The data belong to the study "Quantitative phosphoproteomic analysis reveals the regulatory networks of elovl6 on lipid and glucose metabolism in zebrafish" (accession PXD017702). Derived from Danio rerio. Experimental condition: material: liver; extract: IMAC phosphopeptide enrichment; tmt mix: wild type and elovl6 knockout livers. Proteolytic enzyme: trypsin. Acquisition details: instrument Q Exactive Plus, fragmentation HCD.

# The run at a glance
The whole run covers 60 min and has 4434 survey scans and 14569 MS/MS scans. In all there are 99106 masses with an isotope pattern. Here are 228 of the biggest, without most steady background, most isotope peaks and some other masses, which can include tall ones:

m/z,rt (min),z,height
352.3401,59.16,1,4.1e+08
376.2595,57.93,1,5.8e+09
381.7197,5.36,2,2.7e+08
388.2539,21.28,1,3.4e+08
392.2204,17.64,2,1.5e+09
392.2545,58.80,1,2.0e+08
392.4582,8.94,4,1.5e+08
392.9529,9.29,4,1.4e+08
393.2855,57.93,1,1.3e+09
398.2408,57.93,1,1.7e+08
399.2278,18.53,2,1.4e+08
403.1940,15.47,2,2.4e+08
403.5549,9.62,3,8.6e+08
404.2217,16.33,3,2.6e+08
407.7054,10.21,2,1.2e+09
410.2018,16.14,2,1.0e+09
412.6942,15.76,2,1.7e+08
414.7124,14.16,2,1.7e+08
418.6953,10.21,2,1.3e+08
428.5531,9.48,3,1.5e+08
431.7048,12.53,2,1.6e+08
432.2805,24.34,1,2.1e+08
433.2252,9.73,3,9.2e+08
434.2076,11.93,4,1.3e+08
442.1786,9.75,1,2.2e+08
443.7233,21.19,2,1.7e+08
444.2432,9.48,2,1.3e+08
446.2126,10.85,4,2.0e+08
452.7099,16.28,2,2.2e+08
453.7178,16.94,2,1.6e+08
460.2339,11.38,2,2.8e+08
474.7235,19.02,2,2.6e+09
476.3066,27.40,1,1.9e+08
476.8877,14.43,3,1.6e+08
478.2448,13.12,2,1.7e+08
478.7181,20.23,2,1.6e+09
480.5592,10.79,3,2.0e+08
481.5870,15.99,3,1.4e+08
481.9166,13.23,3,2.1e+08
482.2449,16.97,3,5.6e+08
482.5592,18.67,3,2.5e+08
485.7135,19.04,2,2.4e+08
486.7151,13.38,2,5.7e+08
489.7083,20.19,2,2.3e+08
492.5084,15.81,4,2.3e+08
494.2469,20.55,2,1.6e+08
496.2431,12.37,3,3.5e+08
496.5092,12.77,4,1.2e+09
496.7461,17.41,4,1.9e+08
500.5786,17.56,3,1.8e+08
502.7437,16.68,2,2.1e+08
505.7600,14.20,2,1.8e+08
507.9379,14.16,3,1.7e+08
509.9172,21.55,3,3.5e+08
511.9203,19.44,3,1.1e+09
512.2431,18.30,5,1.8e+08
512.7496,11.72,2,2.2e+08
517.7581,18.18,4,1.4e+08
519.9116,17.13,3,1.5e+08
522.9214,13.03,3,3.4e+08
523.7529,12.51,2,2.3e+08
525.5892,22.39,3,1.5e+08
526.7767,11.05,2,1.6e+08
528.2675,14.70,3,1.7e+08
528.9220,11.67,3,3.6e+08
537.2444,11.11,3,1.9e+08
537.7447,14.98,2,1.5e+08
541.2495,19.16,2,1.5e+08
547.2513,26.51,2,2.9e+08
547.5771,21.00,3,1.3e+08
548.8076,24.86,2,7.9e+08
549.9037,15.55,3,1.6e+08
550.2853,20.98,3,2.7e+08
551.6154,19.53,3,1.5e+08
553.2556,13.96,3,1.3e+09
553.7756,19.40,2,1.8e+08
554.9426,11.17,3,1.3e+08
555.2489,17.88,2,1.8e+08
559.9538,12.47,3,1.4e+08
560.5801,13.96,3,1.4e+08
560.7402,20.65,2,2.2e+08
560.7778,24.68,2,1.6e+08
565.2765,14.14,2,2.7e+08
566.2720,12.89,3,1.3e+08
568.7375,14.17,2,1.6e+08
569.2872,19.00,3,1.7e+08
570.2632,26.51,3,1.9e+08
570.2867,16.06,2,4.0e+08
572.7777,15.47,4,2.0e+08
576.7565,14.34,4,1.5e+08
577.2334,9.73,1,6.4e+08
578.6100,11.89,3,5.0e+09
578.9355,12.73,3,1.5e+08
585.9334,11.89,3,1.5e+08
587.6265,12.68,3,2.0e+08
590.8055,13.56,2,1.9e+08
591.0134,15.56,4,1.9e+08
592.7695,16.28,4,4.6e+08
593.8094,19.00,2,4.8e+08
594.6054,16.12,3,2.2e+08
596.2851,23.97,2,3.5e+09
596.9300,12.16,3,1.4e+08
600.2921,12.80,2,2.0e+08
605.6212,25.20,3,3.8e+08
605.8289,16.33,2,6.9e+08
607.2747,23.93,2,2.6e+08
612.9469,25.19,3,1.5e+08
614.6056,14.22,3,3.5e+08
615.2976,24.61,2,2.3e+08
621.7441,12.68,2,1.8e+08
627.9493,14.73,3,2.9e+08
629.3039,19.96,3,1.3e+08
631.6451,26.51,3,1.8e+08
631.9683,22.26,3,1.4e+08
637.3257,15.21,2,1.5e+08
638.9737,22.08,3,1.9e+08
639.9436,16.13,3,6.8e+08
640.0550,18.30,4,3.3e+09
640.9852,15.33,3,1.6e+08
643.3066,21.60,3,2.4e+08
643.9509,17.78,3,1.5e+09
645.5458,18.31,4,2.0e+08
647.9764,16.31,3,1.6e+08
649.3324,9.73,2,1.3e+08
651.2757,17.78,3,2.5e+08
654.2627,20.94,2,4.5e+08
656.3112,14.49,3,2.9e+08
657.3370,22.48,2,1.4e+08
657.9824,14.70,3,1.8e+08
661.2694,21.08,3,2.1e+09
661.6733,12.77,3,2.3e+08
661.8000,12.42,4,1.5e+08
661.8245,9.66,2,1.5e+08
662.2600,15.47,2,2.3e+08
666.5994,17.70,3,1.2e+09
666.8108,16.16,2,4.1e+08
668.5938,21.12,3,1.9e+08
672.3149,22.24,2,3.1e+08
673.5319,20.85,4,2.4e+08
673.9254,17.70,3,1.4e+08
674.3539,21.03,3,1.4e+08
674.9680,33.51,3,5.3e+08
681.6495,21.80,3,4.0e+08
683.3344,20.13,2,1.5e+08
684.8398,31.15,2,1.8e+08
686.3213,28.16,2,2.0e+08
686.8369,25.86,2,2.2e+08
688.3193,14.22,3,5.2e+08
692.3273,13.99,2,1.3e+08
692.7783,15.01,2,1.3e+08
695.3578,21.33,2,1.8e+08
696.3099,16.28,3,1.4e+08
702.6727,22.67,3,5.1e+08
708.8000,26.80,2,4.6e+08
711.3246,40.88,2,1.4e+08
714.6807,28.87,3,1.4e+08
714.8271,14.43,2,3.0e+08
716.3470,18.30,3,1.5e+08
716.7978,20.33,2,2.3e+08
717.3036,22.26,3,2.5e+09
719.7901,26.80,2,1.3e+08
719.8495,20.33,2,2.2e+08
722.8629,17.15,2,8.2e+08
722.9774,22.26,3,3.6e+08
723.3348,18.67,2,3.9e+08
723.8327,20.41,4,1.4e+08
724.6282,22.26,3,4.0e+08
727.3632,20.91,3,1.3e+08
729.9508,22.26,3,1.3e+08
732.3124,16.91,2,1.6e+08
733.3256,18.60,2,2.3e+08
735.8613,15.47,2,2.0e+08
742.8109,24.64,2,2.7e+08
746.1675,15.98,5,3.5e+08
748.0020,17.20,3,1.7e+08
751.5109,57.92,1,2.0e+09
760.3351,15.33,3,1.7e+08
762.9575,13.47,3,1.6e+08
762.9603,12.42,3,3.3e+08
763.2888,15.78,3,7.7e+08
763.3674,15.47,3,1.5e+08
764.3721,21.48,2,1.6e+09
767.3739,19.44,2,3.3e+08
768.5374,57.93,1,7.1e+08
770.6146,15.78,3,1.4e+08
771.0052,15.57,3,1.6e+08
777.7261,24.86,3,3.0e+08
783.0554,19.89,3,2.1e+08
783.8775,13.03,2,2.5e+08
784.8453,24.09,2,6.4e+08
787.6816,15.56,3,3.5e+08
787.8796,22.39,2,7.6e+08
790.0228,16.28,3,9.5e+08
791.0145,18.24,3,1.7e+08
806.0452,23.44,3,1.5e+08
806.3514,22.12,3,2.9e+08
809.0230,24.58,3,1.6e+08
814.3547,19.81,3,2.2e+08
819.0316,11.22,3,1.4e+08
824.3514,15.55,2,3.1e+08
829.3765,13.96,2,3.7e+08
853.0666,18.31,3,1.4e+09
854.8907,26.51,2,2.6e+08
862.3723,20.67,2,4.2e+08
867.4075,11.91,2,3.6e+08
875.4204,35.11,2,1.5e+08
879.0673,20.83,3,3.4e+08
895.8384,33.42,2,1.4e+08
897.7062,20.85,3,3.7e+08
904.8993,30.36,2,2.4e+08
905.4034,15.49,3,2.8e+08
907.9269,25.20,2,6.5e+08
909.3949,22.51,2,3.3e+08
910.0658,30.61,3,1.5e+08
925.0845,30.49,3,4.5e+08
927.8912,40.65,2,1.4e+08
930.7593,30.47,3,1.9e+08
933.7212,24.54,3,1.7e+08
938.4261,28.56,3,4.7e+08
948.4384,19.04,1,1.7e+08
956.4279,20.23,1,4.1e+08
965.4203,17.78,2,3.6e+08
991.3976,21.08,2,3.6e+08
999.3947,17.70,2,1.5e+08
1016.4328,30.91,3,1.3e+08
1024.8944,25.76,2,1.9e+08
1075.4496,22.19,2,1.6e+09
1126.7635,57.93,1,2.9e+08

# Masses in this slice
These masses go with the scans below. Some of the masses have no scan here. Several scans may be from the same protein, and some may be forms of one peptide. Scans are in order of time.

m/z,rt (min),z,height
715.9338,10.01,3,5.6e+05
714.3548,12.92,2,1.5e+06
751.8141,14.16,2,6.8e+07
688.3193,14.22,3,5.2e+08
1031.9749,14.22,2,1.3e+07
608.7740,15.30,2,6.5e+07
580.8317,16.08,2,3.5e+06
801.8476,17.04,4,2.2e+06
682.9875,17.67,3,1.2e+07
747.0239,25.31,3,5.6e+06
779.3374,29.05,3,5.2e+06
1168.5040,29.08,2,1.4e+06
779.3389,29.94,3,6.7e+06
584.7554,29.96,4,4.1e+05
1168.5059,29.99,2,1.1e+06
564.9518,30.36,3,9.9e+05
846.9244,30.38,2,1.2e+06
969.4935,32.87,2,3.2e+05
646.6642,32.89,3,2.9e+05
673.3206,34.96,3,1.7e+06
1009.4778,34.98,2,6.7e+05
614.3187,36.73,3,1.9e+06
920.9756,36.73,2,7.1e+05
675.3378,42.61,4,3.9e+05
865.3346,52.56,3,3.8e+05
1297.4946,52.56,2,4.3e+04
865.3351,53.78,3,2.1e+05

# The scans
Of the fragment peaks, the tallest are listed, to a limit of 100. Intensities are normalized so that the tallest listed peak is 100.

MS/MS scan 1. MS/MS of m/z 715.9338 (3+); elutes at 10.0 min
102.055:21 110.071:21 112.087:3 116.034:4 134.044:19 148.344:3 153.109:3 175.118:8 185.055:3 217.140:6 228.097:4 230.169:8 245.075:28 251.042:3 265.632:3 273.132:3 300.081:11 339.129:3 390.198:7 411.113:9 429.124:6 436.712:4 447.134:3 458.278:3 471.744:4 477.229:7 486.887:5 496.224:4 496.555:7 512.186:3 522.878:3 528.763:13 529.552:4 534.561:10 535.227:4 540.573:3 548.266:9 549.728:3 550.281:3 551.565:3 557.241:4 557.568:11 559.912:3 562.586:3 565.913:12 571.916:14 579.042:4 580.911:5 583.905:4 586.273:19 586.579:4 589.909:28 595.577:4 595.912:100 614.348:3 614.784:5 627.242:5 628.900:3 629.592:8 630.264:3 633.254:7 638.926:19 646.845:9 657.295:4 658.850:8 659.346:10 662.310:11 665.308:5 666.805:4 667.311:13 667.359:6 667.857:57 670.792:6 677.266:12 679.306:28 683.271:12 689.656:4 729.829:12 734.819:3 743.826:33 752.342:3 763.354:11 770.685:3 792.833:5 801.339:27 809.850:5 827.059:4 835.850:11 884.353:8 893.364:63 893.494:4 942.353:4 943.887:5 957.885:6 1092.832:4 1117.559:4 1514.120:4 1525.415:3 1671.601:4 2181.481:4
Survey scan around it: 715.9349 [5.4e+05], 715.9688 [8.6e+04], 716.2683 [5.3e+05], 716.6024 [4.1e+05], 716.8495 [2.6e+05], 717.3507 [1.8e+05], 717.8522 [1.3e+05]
Marked peaks:
102.055: immonium E
110.071: immonium H
112.087: immonium R-NH3
116.034: y1-H2O
134.044: y1
230.169: whole tag
245.075: y2-H2O
390.198: b1
447.134: y4-H3PO4
477.229: b2
528.763: b7²⁺
548.266: b3
586.273: b8²⁺
614.784: b9²⁺
662.310: b4
670.792: b10-NH3²⁺
679.306: b10²⁺
683.271: prec-H3PO4³⁺
734.819: b11-H2O²⁺
743.826: b11²⁺
763.354: b5
792.833: b12-NH3²⁺
801.339: b12²⁺
835.850: b13-H3PO4²⁺
893.364: b14-H3PO4²⁺
942.353: b14²⁺
957.885: b15-H3PO4²⁺
Proposed peptide: (tmt)-C(cam)SANTHRDGEEDS(ph)DED
Assignment confidence: high, 99%
Protein: Phosducin-like protein 3 (pdcl3, Q6P268)

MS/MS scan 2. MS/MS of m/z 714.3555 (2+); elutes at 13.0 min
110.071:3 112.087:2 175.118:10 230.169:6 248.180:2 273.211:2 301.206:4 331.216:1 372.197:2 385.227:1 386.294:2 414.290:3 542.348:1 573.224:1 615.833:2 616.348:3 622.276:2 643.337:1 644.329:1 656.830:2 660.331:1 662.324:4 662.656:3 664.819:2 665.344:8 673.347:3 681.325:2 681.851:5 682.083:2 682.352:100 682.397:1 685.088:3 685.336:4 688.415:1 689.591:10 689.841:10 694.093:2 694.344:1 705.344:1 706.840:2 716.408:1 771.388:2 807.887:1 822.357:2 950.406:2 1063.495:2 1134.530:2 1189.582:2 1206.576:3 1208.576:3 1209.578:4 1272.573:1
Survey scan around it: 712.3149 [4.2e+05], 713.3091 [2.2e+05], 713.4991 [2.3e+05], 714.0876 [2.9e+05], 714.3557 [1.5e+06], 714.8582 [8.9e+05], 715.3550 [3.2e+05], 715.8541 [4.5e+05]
Marked peaks:
112.087: immonium R-NH3
175.118: y1
230.169: whole tag
273.211: a1
301.206: b1
386.294: a2
414.290: b2
542.348: b3
682.352: prec-CH4SO²⁺
688.415: a5
705.344: prec-H2O²⁺
716.408: b5
822.357: y8-CH4SO
1063.495: y10-CH4SO
1189.582: b10-CH4SO
Proposed peptide: (tmt)-AIQSSM(ox)SSSER
Assignment confidence: fairly high, 90%
Protein: Spectrin beta chain (sptbn2, A0AB32TRJ9)

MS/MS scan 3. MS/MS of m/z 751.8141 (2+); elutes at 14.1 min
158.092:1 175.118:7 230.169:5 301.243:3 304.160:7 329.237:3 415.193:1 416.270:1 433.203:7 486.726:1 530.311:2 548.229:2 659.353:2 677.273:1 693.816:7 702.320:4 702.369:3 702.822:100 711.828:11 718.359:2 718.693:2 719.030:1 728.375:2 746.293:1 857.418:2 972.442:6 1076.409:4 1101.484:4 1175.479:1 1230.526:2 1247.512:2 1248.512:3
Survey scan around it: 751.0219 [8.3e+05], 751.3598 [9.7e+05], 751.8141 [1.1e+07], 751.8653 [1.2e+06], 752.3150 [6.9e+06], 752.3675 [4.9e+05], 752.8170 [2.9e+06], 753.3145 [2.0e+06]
Marked peaks:
158.092: y1-NH3
175.118: y1
230.169: whole tag
301.243: a1
304.160: y2
329.237: b1
415.193: y3-H2O
416.270: b2
433.203: y3
530.311: b3
548.229: y4
659.353: b4
677.273: y5
702.822: prec-H3PO4²⁺
728.375: b5-H3PO4
746.293: y6-H3PO4
857.418: b6-H3PO4
972.442: b7-H3PO4
1076.409: y9-H3PO4
1101.484: b8-H3PO4
1230.526: b9-H3PO4
Proposed peptide: (tmt)-VSNES(ph)EDEER
Assignment confidence: high, 99%
Protein: WASP homolog-associated protein with actin, membranes and microtubules (whamm, A0AC58HW13)

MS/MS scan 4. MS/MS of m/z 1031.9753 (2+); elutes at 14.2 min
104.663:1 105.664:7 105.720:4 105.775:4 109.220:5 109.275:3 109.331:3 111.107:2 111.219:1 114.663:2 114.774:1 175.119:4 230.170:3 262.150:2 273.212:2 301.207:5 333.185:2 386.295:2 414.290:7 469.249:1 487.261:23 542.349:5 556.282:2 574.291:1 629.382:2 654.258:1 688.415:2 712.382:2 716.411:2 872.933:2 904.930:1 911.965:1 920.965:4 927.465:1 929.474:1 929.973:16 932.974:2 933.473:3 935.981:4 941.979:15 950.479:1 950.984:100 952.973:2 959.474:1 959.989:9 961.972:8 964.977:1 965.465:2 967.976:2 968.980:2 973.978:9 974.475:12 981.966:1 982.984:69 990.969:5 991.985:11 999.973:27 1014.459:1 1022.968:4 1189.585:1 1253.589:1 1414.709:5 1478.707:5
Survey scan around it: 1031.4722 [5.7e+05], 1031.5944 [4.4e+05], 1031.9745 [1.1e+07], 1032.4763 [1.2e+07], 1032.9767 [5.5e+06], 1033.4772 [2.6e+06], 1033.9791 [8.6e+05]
Against scan 2, this peptide measures about 635.24 Da heavier. Shared peaks include scan 2's b1, b2, b3, b5 and y1.
Marked peaks:
175.119: y1
230.170: whole tag
262.150: y2
273.212: a1
301.207: b1
333.185: y3
386.295: a2
414.290: b2
469.249: y5-H2O
487.261: y5
542.349: b3
556.282: y6-H3PO4
629.382: b4
654.258: y6
688.415: a5
712.382: y7-H3PO4
716.411: b5
950.479: b7
982.984: prec-H3PO4²⁺
999.973: prec-CH4SO²⁺
1022.968: prec-H2O²⁺
1189.585: b10-CH4SO
1253.589: b10
1478.707: b12-H3PO4
Proposed peptide: (tmt)-AIQSSM(ox)SSSERS(ph)PGASR
Assignment confidence: high, 99%
Protein: Spectrin beta chain (sptbn2, A0AB32TRJ9)

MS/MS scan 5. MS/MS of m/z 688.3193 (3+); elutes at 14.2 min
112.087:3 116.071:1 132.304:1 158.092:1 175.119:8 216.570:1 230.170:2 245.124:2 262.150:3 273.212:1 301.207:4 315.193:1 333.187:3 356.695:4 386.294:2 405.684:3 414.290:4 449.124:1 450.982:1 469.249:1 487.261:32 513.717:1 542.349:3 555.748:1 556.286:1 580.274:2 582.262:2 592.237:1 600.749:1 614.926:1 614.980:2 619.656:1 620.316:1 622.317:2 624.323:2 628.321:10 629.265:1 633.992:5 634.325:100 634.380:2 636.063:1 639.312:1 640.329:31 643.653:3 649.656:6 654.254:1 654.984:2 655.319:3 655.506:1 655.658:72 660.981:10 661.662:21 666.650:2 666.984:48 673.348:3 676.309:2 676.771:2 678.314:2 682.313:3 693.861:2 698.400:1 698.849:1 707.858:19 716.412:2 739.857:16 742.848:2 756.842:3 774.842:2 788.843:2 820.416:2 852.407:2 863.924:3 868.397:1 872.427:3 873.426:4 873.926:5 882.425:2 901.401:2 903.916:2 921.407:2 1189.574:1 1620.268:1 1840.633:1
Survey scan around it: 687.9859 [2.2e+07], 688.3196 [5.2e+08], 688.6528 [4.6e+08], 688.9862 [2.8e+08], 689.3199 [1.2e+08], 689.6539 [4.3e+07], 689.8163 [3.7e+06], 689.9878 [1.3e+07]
The same neutral mass as scan 4, in a different charge state and at about the same time. Recurring here: that scan's b2, b3, b5, y1, y2, y3, y5 and y6.
Marked peaks:
112.087: immonium R-NH3
158.092: y1-NH3
175.119: y1
230.170: whole tag
245.124: y2-NH3
262.150: y2
273.212: a1
301.207: b1
333.187: y3
356.695: y7-H3PO4²⁺
386.294: a2
405.684: y7²⁺
414.290: b2
469.249: y5-H2O
487.261: y5
513.717: y9²⁺
542.349: b3
556.286: y6-H3PO4
592.237: y11-NH3²⁺
600.749: y11²⁺
654.254: y6
655.658: prec-H3PO4³⁺
666.984: prec-CH4SO³⁺
682.313: prec-H2O³⁺
698.400: b5-H2O
716.412: b5
739.857: b12-H3PO4²⁺
788.843: b12²⁺
852.407: b15-H3PO4²⁺
901.401: b15²⁺
Proposed peptide: (tmt)-AIQSSM(ox)SSSERS(ph)PGASR
Assignment confidence: high, 99%
Protein: Spectrin beta chain (sptbn2, A0AB32TRJ9)

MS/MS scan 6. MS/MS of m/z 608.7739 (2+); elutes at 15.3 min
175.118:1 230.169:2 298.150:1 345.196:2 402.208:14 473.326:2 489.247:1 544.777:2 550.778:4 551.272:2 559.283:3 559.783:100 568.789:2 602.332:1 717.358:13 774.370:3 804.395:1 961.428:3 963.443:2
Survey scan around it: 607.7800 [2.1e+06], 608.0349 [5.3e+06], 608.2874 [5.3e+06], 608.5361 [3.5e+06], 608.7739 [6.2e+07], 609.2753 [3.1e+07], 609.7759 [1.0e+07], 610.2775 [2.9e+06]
Marked peaks:
175.118: y1
230.169: whole tag
345.196: b1
402.208: y4-H3PO4
489.247: b3
559.783: prec-H3PO4²⁺
602.332: b4
717.358: b5
774.370: y8-H3PO4
804.395: b6
Proposed peptide: (tmt)-DSGLDSAS(ph)R
Assignment confidence: fairly high, 95%
Not ruled out: (tmt)-DSGLDS(ph)ASR, very low, 5%
The peaks do not settle the modification site.
Protein: Spectrin beta chain (sptbn2, A0AB32TRJ9)

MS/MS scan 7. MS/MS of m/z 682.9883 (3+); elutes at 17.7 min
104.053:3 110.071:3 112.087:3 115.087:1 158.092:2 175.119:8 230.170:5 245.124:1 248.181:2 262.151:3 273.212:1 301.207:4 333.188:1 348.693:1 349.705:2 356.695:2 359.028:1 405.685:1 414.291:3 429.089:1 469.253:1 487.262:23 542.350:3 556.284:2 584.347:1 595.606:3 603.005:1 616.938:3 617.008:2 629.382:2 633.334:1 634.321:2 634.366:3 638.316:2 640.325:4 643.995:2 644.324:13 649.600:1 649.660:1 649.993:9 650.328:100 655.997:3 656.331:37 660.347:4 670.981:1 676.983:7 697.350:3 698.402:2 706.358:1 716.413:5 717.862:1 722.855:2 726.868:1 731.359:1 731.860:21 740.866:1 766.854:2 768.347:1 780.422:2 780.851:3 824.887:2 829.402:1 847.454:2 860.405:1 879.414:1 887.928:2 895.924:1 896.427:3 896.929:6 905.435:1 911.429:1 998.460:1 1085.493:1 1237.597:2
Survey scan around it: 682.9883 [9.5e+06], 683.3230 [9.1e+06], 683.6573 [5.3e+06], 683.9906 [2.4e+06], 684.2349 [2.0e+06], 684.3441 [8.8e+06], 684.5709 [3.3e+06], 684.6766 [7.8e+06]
Against scan 4, this peptide measures about 15.99 Da lighter. The peaks in common include that scan's b2, b3, b4, b5, y1, y2, y3 and y5. Shifted by that mass: that scan's b10 to 1237.597.
Marked peaks:
104.053: immonium M
112.087: immonium R-NH3
158.092: y1-NH3
175.119: y1
230.170: whole tag
245.124: y2-NH3
262.151: y2
273.212: a1
301.207: b1
333.188: y3
356.695: y7-H3PO4²⁺
405.685: y7²⁺
414.291: b2
469.253: y5-H2O
487.262: y5
542.350: b3
556.284: y6-H3PO4
629.382: b4
650.328: prec-H3PO4³⁺
676.983: prec-H2O³⁺
697.350: b11²⁺
698.402: b5-H2O
716.413: b5
731.860: b12-H3PO4²⁺
768.347: y15-H3PO4²⁺
780.851: b12²⁺
824.887: y16-H3PO4²⁺
847.454: b6
887.928: b16-H3PO4²⁺
1237.597: b10
Proposed peptide: (tmt)-AIQSSMSSSERS(ph)PGASR
Assignment confidence: high, 99%
Protein: Spectrin beta chain (sptbn2, A0AB32TRJ9)

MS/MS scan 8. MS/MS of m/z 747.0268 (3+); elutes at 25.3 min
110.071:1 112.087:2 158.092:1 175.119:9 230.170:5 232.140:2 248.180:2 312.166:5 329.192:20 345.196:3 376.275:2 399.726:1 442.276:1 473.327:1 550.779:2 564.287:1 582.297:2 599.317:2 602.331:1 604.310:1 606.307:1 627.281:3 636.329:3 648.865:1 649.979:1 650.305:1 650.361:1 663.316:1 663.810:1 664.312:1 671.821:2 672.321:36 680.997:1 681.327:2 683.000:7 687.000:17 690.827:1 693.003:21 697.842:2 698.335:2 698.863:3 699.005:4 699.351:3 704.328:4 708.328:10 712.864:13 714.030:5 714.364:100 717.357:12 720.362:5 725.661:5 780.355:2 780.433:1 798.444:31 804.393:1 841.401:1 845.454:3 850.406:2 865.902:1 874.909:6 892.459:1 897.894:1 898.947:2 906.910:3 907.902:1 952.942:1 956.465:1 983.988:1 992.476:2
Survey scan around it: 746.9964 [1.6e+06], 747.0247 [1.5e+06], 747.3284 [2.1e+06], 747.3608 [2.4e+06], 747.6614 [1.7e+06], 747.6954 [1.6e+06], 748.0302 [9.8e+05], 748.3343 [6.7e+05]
Against scan 6, this peptide measures about 1022.53 Da heavier. Recurring here: scan 6's b1, b4, b5, b6 and y1.
Marked peaks:
112.087: immonium R-NH3
158.092: y1-NH3
175.119: y1
230.170: whole tag
232.140: y2
312.166: y3-NH3
329.192: y3
345.196: b1
399.726: y8²⁺
442.276: y4
550.779: b9-H3PO4²⁺
599.317: y11²⁺
602.331: b4
672.321: b11-H3PO4²⁺
699.351: b5-H2O
712.864: y14-H3PO4²⁺
714.364: prec-H3PO4³⁺
717.357: b5
780.433: y8-H2O
798.444: y8
804.393: b6
850.406: b15-H3PO4²⁺
898.947: y18-H3PO4²⁺
983.988: b18-H3PO4²⁺
Proposed peptide: (tmt)-DSGLDSAS(ph)RQDPSATLPGR
Assignment confidence: fairly high, 90%
Not ruled out: (tmt)-DSGLDS(ph)ASRQDPSATLPGR, very low, 10%
The peaks do not settle the modification site.
Protein: Spectrin beta chain (sptbn2, A0AB32TRJ9)

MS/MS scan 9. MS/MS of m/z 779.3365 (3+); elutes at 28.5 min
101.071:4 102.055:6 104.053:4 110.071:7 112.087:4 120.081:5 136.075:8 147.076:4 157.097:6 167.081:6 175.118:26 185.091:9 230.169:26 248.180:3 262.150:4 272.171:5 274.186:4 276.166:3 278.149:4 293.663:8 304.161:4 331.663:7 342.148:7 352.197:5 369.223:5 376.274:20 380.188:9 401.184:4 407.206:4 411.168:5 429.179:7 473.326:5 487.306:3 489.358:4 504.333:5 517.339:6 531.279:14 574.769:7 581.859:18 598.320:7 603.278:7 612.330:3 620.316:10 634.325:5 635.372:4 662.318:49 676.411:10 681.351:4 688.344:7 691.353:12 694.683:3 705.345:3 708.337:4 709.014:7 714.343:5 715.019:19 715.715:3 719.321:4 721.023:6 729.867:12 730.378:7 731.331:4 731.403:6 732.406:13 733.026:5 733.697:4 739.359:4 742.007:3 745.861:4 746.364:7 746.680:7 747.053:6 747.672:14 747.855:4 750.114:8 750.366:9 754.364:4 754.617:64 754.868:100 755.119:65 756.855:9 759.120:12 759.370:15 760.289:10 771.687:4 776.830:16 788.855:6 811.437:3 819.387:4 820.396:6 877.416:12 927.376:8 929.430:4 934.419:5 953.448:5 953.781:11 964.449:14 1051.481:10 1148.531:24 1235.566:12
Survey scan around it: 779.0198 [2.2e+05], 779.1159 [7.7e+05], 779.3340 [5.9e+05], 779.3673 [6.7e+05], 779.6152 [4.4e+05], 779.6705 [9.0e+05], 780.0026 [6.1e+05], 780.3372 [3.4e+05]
Marked peaks:
102.055: immonium E
104.053: immonium M
112.087: immonium R-NH3
175.118: y1
230.169: whole tag
342.148: internal PPM(ox)
407.206: y3
429.179: internal PPM(ox)S
531.279: b3-H3PO4
574.769: y12²⁺
620.316: y6
662.318: b4-H3PO4
691.353: y7
731.331: y15-H2O²⁺
746.680: prec-H3PO4³⁺
756.855: y16-CH4SO²⁺
759.370: b5-H3PO4
760.289: b4
788.855: y16²⁺
820.396: y8
877.416: y9
964.449: y10
1051.481: y11
1148.531: y12
1235.566: y13
Proposed peptide: (tmt)-AM(ox)T(ph)MPPM(ox)SPSSGEAGGVTMR
Assignment confidence: high, 98%
Protein: Spectrin beta chain (sptbn2, A0AB32TRJ9)

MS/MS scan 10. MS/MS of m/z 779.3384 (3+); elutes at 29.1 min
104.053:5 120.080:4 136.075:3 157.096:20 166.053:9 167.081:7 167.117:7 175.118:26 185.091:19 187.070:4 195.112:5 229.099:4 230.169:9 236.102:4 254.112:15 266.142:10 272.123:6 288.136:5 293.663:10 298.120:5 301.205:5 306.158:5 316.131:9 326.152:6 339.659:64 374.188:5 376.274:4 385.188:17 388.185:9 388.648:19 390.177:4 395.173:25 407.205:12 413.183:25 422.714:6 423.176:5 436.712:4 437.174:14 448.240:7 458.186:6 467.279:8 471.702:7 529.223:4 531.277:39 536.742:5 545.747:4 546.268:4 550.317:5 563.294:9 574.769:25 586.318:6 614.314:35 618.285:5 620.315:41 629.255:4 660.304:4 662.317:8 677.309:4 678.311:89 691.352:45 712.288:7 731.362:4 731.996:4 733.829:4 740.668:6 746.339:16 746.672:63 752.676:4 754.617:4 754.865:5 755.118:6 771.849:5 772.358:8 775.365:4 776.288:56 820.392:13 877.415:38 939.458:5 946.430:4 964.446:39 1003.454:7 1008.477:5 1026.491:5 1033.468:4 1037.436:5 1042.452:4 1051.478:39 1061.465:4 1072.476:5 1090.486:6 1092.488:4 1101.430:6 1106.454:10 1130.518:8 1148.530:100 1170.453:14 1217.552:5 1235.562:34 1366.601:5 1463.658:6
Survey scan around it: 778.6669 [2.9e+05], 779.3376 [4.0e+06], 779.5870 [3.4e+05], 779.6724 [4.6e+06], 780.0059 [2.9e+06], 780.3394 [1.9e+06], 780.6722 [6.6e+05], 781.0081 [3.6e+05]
Same precursor as scan 9. A modification may sit on another residue here, which would move the fragments between the two sites. The peaks in common include scan 9's y7, y8, y9, y10, y11, y12, y12²⁺ and y13.
Marked peaks:
104.053: immonium M
157.096: internal GV
167.081: internal SP-H2O
167.117: internal PP-CO
175.118: y1
185.091: internal SP
187.070: internal GE
195.112: internal PP
229.099: internal PM
230.169: whole tag
254.112: internal SPS-H2O
272.123: internal SPS
298.120: internal PMS-H2O
301.205: b1
306.158: y2
316.131: internal PMS
326.152: internal PPM
390.177: y3-NH3
407.205: y3
413.183: internal PPMS
448.240: b2
458.186: internal PSSGE
529.223: internal PSSGEA
531.277: b3-H3PO4
546.268: y5-NH3
563.294: y5
574.769: y12²⁺
618.285: y13²⁺
620.315: y6
629.255: b3
678.311: b4-H3PO4
691.352: y7
712.288: b4-CH4SO
746.672: prec-H3PO4³⁺
771.849: y16-H2O²⁺
772.358: y16-H2O²⁺ isotope
775.365: b5-H3PO4
776.288: b4
820.392: y8
877.415: y9
946.430: y10-H2O
964.446: y10
1003.454: b7-H3PO4
1033.468: y11-H2O
1037.436: b7-CH4SO
1051.478: y11
1090.486: b8-H3PO4
1101.430: b7
1130.518: y12-H2O
1148.530: y12
1170.453: b8-H2O
1217.552: y13-H2O
1235.562: y13
1366.601: y14
1463.658: y15
Proposed peptide: (tmt)-AM(ox)T(ph)M(ox)PPMSPSSGEAGGVTMR
Assignment confidence: high, 99%
Protein: Spectrin beta chain (sptbn2, A0AB32TRJ9)

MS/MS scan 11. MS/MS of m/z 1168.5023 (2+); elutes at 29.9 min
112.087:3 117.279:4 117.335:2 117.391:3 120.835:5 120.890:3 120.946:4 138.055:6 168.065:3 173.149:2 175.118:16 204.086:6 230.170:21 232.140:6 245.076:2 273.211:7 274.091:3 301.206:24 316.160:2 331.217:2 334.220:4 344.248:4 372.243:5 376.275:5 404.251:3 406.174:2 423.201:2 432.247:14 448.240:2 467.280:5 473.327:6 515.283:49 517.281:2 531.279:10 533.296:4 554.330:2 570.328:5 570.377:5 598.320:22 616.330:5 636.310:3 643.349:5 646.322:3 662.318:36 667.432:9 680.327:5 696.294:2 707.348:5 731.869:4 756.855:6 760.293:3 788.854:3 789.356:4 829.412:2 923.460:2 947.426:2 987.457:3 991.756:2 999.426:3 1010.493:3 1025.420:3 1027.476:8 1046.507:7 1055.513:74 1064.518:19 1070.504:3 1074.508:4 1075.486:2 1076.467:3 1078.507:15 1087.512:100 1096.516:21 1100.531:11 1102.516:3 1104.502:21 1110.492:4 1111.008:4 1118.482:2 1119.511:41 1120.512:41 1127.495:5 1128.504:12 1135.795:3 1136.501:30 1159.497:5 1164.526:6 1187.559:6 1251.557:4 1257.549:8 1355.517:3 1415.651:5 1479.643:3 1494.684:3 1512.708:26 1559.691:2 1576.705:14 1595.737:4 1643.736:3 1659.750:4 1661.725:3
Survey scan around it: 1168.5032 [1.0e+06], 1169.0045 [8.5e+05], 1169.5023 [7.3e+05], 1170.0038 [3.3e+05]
The same neutral mass as scan 9, at another charge. A modification may sit on another residue here, which would move the fragments between the two sites. Shared peaks include that scan's b4, y1 and y16²⁺.
Marked peaks:
112.087: immonium R-NH3
175.118: y1
230.170: whole tag
273.211: a1
301.206: b1
404.251: a2
406.174: y3-NH3
423.201: y3
432.247: b2
515.283: b3-H3PO4
636.310: y6
643.349: y7-CH4SO
662.318: b4-H3PO4
696.294: b4-CH4SO
707.348: y7
756.855: y16-CH4SO²⁺
760.293: b4
788.854: y16²⁺
789.356: y16²⁺ isotope
829.412: y9-CH4SO
987.457: b7-H3PO4
1100.531: y12-CH4SO
1119.511: prec-H3PO4²⁺
1136.501: prec-CH4SO²⁺
1159.497: prec-H2O²⁺
1164.526: y12
1187.559: y13-CH4SO
1251.557: y13
1415.651: y15-CH4SO
1479.643: y15
1512.708: y16-CH4SO
1576.705: y16
1659.750: y17-CH4SO
Proposed peptide: (tmt)-AMT(ph)M(ox)PPMSPSSGEAGGVTM(ox)R
Assignment confidence: fairly high, 85%
Not ruled out: (tmt)-AM(ox)T(ph)MPPMSPSSGEAGGVTM(ox)R, very low, 10%
The peaks do not settle the modification site.
Protein: Spectrin beta chain (sptbn2, A0AB32TRJ9)

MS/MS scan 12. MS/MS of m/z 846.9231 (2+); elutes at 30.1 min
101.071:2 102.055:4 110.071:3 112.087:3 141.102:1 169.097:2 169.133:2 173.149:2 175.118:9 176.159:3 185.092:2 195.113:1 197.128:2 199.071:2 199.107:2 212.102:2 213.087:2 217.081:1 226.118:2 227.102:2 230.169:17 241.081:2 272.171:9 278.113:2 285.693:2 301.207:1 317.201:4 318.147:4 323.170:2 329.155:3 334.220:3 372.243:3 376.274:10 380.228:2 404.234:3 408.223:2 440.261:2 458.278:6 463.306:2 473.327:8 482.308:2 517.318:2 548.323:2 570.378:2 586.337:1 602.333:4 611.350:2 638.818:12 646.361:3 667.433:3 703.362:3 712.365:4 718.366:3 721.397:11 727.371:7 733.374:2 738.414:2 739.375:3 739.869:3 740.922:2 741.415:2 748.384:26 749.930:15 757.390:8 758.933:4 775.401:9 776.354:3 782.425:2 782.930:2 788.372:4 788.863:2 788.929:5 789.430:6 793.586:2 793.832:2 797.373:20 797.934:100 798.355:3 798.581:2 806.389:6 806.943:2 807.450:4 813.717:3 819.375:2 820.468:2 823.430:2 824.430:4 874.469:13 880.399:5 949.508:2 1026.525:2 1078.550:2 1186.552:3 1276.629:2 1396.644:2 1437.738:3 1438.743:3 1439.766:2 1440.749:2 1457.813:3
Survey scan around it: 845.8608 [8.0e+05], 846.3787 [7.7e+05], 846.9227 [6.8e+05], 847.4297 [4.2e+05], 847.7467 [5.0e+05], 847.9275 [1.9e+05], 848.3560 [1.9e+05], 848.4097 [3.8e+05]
Marked peaks:
102.055: immonium E
112.087: immonium R-NH3
175.118: y1
230.169: whole tag
317.201: b1
404.234: b2
440.261: y4-H2O
517.318: b3
646.361: b4
721.397: y7-H3PO4
757.390: b5-H2O
775.401: b5
797.934: prec-H3PO4²⁺
819.375: y7
820.468: y8-H3PO4
874.469: b6
949.508: y9-H3PO4
1078.550: y10-H3PO4
Proposed peptide: (tmt)-SSIEEVPPS(ph)PVSR
Assignment confidence: fairly high, 95%
Protein: Extended synaptotagmin-1 isoform X1 (esyt1b, A0A8N7T8M6)

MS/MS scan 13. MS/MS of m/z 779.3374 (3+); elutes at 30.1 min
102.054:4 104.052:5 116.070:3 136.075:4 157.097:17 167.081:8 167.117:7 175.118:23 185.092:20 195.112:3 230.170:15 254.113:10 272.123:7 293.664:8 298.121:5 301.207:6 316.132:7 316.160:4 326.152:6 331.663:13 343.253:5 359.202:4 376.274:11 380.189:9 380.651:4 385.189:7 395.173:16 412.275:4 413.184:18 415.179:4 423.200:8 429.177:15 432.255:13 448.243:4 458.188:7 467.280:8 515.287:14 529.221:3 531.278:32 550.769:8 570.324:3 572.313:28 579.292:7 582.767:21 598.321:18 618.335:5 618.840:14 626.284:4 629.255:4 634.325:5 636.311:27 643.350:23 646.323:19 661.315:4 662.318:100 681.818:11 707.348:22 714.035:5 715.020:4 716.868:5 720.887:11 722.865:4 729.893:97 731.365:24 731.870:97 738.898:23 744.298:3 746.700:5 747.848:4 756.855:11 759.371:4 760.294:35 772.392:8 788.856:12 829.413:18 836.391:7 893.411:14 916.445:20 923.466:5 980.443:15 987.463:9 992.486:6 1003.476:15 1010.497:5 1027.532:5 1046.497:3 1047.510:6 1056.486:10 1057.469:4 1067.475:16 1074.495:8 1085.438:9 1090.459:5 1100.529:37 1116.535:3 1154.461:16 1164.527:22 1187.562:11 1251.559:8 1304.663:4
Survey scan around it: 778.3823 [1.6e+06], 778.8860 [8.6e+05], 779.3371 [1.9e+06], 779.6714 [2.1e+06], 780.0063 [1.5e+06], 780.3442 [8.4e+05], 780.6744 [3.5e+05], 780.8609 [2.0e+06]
The same neutral mass as scan 11, in a different charge state and at about the same time. A modification may sit on another residue here, which would move the fragments between the two sites. The peaks in common include scan 11's b4, y1, y3, y6, y7, y12, y13 and y16²⁺.
Marked peaks:
102.054: immonium E
104.052: immonium M
175.118: y1
230.170: whole tag
254.113: internal SPS-H2O
272.123: internal SPS
298.121: internal PMS-H2O
301.207: b1
316.132: internal PMS
326.152: internal MPP
359.202: y3-CH4SO
413.184: internal PPMS
423.200: y3
448.243: b2
458.188: internal PSSGE
529.221: internal PSSGEA
531.278: b3-H3PO4
550.769: y12-CH4SO²⁺
572.313: y6-CH4SO
579.292: y5
582.767: y12²⁺
626.284: y13²⁺
629.255: b3
636.311: y6
643.350: y7-CH4SO
662.318: b4-H3PO4
707.348: y7
756.855: y16-CH4SO²⁺
759.371: b5-H3PO4
760.294: b4
772.392: y8-CH4SO
788.856: y16²⁺
829.413: y9-CH4SO
836.391: y8
893.411: y9
916.445: y10-CH4SO
980.443: y10
987.463: b7-H3PO4
1003.476: y11-CH4SO
1067.475: y11
1074.495: b8-H3PO4
1085.438: b7
1100.529: y12-CH4SO
1154.461: b8-H2O
1164.527: y12
1187.562: y13-CH4SO
1251.559: y13
Proposed peptide: (tmt)-AM(ox)T(ph)MPPMSPSSGEAGGVTM(ox)R
Assignment confidence: fairly high, 90%
Not ruled out: (tmt)-AMT(ph)M(ox)PPMSPSSGEAGGVTM(ox)R, very low, 5%
The peaks do not settle the modification site.
Protein: Spectrin beta chain (sptbn2, A0AB32TRJ9)

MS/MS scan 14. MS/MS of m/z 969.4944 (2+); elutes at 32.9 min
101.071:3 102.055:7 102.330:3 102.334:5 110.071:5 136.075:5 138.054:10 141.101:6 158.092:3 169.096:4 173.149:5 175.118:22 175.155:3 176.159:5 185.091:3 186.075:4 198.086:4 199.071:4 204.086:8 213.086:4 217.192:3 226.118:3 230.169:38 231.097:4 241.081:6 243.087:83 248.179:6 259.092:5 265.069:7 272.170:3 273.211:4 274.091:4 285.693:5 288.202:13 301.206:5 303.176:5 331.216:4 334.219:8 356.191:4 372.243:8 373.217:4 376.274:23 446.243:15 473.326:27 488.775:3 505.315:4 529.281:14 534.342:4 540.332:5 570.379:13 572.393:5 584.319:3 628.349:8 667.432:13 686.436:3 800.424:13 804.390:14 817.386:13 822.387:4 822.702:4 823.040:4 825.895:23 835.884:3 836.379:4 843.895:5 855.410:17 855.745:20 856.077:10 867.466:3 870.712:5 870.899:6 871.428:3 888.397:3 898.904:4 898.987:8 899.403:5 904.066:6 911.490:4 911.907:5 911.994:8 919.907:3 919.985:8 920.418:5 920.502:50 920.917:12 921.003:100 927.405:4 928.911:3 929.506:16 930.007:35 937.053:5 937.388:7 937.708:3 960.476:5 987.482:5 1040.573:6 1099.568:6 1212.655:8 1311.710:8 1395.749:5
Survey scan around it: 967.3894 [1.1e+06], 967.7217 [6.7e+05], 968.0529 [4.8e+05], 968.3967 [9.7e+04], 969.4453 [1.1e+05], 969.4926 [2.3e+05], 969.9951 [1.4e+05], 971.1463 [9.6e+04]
Marked peaks:
101.071: immonium Q
158.092: y1-NH3
175.118: y1
230.169: whole tag
331.216: b1
356.191: y3-NH3
373.217: y3
446.243: b2
529.281: b3-H3PO4
628.349: b4-H3PO4
800.424: y7
804.390: y14²⁺
920.502: prec-H3PO4²⁺
921.003: prec-H3PO4²⁺ isotope
960.476: prec-H2O²⁺
1040.573: b8-H3PO4
1099.568: y10
1212.655: y11
1311.710: y12
Proposed peptide: (tmt)-TDT(ph)VIIADQTPTPTR
Assignment confidence: high, 99%
Protein: Cyclic AMP-dependent transcription factor ATF-7 (atf7b, B3DIW4)

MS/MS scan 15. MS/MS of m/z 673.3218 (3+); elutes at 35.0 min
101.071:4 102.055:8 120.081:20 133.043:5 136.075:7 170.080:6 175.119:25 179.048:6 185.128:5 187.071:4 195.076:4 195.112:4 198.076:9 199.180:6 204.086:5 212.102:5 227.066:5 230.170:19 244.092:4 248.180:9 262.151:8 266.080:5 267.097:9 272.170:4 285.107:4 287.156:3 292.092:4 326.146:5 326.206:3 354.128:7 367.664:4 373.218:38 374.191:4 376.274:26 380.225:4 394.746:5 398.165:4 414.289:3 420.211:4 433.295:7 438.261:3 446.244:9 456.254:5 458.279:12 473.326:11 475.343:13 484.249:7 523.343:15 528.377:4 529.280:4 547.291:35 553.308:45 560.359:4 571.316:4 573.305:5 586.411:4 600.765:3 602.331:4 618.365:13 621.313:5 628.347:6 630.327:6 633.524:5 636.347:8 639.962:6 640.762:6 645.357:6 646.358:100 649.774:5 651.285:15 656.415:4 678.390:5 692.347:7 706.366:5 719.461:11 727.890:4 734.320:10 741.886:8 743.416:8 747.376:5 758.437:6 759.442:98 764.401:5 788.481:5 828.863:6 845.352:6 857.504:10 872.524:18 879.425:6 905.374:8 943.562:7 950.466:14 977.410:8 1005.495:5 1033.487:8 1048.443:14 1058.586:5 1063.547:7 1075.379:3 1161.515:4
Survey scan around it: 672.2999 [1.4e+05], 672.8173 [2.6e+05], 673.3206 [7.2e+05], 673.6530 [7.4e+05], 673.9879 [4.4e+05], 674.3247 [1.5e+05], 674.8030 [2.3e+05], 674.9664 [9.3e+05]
Against scan 14, the neutral mass is about 79.97 Da heavier. Shared peaks include scan 14's b2, y1 and y3.
Marked peaks:
101.071: immonium Q
175.119: y1
185.128: internal IA
187.071: internal AD
230.170: whole tag
244.092: internal DQ
326.146: y5²⁺
367.664: y6-H3PO4²⁺
373.218: y3
446.244: b2
456.254: y4-H3PO4
529.280: b3-H2O
547.291: b3
553.308: y5-H3PO4
618.365: a4
628.347: b4-H2O
646.358: b4
651.285: y5
734.320: y6-H3PO4
759.442: b5
872.524: b6
943.562: b7
977.410: y8-H3PO4
1048.443: y9-H3PO4
1058.586: b8
1075.379: y8
1161.515: y10-H3PO4
Proposed peptide: (tmt)-TDTVIIADQT(ph)PT(ph)PTR
Assignment confidence: high, 99%
Protein: Cyclic AMP-dependent transcription factor ATF-7 (atf7b, B3DIW4)

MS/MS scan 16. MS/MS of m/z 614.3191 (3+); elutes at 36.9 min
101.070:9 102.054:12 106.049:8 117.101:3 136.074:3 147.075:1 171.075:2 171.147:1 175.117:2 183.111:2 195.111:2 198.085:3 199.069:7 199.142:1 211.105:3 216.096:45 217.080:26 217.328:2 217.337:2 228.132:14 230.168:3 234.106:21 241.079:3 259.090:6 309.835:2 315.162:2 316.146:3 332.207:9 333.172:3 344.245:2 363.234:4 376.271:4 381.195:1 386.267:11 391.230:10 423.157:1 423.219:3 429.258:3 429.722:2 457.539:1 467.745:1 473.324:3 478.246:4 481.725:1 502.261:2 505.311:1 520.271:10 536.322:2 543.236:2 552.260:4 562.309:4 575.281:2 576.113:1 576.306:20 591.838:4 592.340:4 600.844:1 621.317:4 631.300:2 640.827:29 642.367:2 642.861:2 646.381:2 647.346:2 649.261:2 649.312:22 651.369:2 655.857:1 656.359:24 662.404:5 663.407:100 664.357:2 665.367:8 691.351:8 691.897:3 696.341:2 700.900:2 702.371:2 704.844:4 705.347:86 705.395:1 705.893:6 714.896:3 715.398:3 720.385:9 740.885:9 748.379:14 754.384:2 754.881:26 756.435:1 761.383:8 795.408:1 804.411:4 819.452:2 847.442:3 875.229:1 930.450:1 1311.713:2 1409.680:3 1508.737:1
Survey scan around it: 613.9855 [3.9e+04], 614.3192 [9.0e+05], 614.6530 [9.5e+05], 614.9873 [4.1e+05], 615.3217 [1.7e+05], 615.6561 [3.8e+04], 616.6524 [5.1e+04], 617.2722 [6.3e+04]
Marked peaks:
101.070: immonium Q
102.054: immonium E
106.049: y1
171.147: internal VV-CO
195.111: internal PP
199.142: internal VV
216.096: y2-H2O
217.080: y2-NH3
228.132: internal VQ
230.168: whole tag
234.106: y2
241.079: internal EE-H2O
259.090: internal EE
315.162: y3-H2O
316.146: y3-NH3
332.207: b4-H3PO4²⁺
333.172: y3
381.195: b4²⁺
386.267: b1
391.230: internal PPPV
423.219: internal PPVE
429.258: b6-H3PO4²⁺
429.722: b5²⁺
478.246: b6²⁺
520.271: internal PPPVE
552.260: internal PPVEE
576.306: b8²⁺
591.838: b9-H3PO4²⁺
592.340: b9-H3PO4²⁺ isotope
640.827: b9²⁺
649.312: internal PPPVEE
656.359: b10-H3PO4²⁺
663.407: b4-H3PO4
696.341: b10-H2O²⁺
705.347: b10²⁺
705.893: b11-H3PO4²⁺
754.881: b11²⁺
761.383: b4
795.408: b12-H2O²⁺
804.411: b12²⁺
819.452: b13-H3PO4²⁺
1311.713: b10-H3PO4
1409.680: b10
Proposed peptide: (tmt)-RPPT(ph)PPPVEEVVQS
Assignment confidence: high, 99%
Protein: Spectrin beta chain (sptbn2, A0AB32TRJ9)

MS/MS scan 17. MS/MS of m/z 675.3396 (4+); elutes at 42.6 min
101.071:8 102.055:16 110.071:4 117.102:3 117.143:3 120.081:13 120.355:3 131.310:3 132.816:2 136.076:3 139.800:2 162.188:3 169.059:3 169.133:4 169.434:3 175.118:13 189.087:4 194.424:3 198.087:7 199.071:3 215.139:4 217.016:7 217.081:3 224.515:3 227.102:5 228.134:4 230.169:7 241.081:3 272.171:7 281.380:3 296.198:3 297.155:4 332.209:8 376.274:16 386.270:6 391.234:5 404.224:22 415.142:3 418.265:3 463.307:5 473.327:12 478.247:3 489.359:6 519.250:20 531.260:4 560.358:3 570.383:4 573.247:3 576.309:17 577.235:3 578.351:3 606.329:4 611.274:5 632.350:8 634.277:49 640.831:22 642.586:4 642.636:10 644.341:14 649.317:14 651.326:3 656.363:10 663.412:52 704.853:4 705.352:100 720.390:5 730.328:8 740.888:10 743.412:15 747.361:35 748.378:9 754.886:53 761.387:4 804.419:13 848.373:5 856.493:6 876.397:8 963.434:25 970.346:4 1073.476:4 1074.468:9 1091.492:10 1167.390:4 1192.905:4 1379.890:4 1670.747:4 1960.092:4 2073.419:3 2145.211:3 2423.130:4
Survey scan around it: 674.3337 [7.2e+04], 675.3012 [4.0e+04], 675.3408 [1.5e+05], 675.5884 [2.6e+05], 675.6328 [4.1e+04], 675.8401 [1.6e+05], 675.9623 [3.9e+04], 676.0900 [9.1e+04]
Relative to scan 16, the neutral mass is about 857.39 Da heavier. Recurring here: that scan's b1, b4, b6²⁺, b8²⁺, b9²⁺, b10²⁺, b11²⁺ and b12²⁺. Moved by the same mass: that scan's y1 to 963.434 (y9 here), y2 to 1091.492 (y10 here).
Marked peaks:
101.071: immonium Q
102.055: immonium E
175.118: y1
189.087: internal SE-CO
199.071: internal SE-H2O
217.081: internal SE
228.134: internal VQ
230.169: whole tag
332.209: b4-H3PO4²⁺
386.270: b1
391.234: internal PPPV
404.224: y4
478.247: b6²⁺
519.250: y5
576.309: b8²⁺
634.277: y6
640.831: b9²⁺
649.317: internal PPPVEE
656.363: b10-H3PO4²⁺
663.412: b4-H3PO4
705.352: b10²⁺
730.328: y7-NH3
747.361: y7
754.886: b11²⁺
761.387: b4
804.419: b12²⁺
876.397: y8
963.434: y9
1073.476: y10-H2O
1074.468: y10-NH3
1091.492: y10
Proposed peptide: (tmt)-RPPT(ph)PPPVEEVVQSEIN(deam)DSAAR
Assignment confidence: fairly high, 90%
Protein: Spectrin beta chain (sptbn2, A0AB32TRJ9)

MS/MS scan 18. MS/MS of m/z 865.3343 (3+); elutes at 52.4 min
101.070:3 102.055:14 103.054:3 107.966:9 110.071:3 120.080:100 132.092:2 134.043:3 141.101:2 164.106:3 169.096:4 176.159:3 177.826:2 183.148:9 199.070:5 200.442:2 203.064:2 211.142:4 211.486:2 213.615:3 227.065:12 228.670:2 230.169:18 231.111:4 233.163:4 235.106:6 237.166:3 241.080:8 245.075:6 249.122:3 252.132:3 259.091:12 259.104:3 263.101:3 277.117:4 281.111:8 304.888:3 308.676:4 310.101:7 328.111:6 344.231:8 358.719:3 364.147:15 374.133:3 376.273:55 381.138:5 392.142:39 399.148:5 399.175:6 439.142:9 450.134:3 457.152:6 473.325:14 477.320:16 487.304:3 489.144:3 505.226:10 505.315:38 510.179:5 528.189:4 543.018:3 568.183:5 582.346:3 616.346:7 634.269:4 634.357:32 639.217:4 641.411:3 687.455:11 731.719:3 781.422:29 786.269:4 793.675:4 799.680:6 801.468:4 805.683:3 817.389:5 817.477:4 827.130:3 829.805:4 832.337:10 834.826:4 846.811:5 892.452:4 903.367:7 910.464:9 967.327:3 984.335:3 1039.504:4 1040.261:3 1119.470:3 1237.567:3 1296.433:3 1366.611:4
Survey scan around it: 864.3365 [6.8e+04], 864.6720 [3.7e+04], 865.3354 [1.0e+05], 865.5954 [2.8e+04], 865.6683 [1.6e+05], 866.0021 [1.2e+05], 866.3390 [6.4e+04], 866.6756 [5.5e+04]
Marked peaks:
102.055: a1
120.080: immonium F
227.065: b2-H2O
230.169: whole tag
235.106: internal DF-CO
241.080: internal EE-H2O
245.075: b2
249.122: internal EF-CO
259.091: internal EE
259.104: internal EF-H2O
263.101: internal DF
277.117: internal EF
308.676: y3-H2O²⁺
364.147: a3
374.133: b3-H2O
376.273: y1
392.142: b3
487.304: y2-H2O
505.226: b4
505.315: y2
616.346: y3-H2O
634.269: b5
634.357: y3
781.422: y4
832.337: b7-H3PO4
892.452: y5-H2O
903.367: b8-H3PO4
910.464: y5
1039.504: y6
1237.567: y8-H3PO4
1366.611: y9-H3PO4
Proposed peptide: (ac)-SDFIES(ph)EAEES(ph)EEEFEEK(tmt)
Assignment confidence: high, 99%
Protein: Transcription elongation factor SPT6 (supt6h, Q8UVK2)

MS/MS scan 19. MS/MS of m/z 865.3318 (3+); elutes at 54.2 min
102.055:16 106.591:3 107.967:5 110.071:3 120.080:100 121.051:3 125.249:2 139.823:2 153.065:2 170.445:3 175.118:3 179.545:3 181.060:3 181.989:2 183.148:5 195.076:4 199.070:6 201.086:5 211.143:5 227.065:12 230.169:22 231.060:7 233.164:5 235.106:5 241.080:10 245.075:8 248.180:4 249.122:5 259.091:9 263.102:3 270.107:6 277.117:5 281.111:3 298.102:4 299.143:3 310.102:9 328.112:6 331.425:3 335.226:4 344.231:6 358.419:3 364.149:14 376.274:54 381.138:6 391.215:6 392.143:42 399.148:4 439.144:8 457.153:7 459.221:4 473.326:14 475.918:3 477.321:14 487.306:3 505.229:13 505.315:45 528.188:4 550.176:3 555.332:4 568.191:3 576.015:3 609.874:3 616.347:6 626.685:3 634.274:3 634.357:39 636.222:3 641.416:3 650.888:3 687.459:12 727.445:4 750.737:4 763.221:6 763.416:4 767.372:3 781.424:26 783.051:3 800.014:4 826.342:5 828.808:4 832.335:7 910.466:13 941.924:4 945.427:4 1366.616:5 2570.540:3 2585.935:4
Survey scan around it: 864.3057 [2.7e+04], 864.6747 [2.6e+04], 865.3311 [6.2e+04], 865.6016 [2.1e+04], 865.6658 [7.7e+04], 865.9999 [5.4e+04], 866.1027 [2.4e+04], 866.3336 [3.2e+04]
Same precursor as scan 18, but 2 min later. The peaks in common include scan 18's b3, b4, b5, y1, y2, y3, y4 and y5.
Marked peaks:
102.055: a1
120.080: immonium F
201.086: internal EA
227.065: b2-H2O
230.169: whole tag
235.106: internal DF-CO
241.080: internal EE-H2O
245.075: b2
249.122: internal EF-CO
259.091: internal EE
263.102: internal DF
277.117: internal EF
364.149: a3
376.274: y1
391.215: y4²⁺
392.143: b3
487.306: y2-H2O
505.229: b4
505.315: y2
616.347: y3-H2O
634.274: b5
634.357: y3
763.416: y4-H2O
781.424: y4
832.335: b7-H3PO4
910.466: y5
1366.616: y9-H3PO4
Proposed peptide: (ac)-SDFIES(ph)EAEES(ph)EEEFEEK(tmt)
Assignment confidence: high, 99%
Protein: Transcription elongation factor SPT6 (supt6h, Q8UVK2)

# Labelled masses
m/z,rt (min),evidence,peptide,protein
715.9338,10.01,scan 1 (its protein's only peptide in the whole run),(tmt)-C(cam)SANTHRDGEEDS(ph)DED,pdcl3 (rests on one peptide)
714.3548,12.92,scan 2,(tmt)-AIQSSM(ox)SSSER,sptbn2
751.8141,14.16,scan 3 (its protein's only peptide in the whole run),(tmt)-VSNES(ph)EDEER,whamm (rests on one peptide)
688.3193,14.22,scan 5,(tmt)-AIQSSM(ox)SSSERS(ph)PGASR,sptbn2
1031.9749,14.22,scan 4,(tmt)-AIQSSM(ox)SSSERS(ph)PGASR,sptbn2
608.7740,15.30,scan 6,(tmt)-DSGLDSAS(ph)R (site uncertain),sptbn2
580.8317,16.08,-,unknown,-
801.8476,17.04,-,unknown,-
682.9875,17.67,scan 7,(tmt)-AIQSSMSSSERS(ph)PGASR,sptbn2
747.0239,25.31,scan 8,(tmt)-DSGLDSAS(ph)RQDPSATLPGR (site uncertain),sptbn2
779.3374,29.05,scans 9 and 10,(tmt)-AM(ox)T(ph)M(ox)PPMSPSSGEAGGVTMR,sptbn2
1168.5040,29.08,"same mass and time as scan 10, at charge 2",(tmt)-AM(ox)T(ph)M(ox)PPMSPSSGEAGGVTMR,sptbn2
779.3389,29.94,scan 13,(tmt)-AM(ox)T(ph)MPPMSPSSGEAGGVTM(ox)R (site uncertain),sptbn2
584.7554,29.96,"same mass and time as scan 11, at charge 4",(tmt)-AMT(ph)M(ox)PPMSPSSGEAGGVTM(ox)R (site uncertain),sptbn2
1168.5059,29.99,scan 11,(tmt)-AMT(ph)M(ox)PPMSPSSGEAGGVTM(ox)R (site uncertain),sptbn2
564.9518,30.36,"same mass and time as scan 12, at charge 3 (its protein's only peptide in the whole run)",(tmt)-SSIEEVPPS(ph)PVSR,esyt1b (rests on one peptide)
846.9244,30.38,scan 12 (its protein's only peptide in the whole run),(tmt)-SSIEEVPPS(ph)PVSR,esyt1b (rests on one peptide)
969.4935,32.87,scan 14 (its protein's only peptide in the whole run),(tmt)-TDT(ph)VIIADQTPTPTR,atf7b (rests on one peptide)
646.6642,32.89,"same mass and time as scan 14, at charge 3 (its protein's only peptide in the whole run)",(tmt)-TDT(ph)VIIADQTPTPTR,atf7b (rests on one peptide)
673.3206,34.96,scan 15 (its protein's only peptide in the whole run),(tmt)-TDTVIIADQT(ph)PT(ph)PTR,atf7b (rests on one peptide)
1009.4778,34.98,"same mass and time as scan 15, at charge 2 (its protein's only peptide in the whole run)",(tmt)-TDTVIIADQT(ph)PT(ph)PTR,atf7b (rests on one peptide)
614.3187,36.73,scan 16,(tmt)-RPPT(ph)PPPVEEVVQS,sptbn2
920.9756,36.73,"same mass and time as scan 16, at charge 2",(tmt)-RPPT(ph)PPPVEEVVQS,sptbn2
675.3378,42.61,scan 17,(tmt)-RPPT(ph)PPPVEEVVQSEIN(deam)DSAAR,sptbn2
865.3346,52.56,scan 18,(ac)-SDFIES(ph)EAEES(ph)EEEFEEK(tmt),supt6h
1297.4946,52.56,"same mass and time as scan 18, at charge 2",(ac)-SDFIES(ph)EAEES(ph)EEEFEEK(tmt),supt6h
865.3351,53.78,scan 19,(ac)-SDFIES(ph)EAEES(ph)EEEFEEK(tmt),supt6h

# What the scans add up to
- Scans 2, 4, 5, 6, 7, 8, 9, 10, 11, 13, 16 and 17: 7 peptides of Spectrin beta chain (sptbn2, A0AB32TRJ9). These scans cover residues 2107-2128, 2209-2227, 2338-2354 and 2359-2378 of its 2398 residues.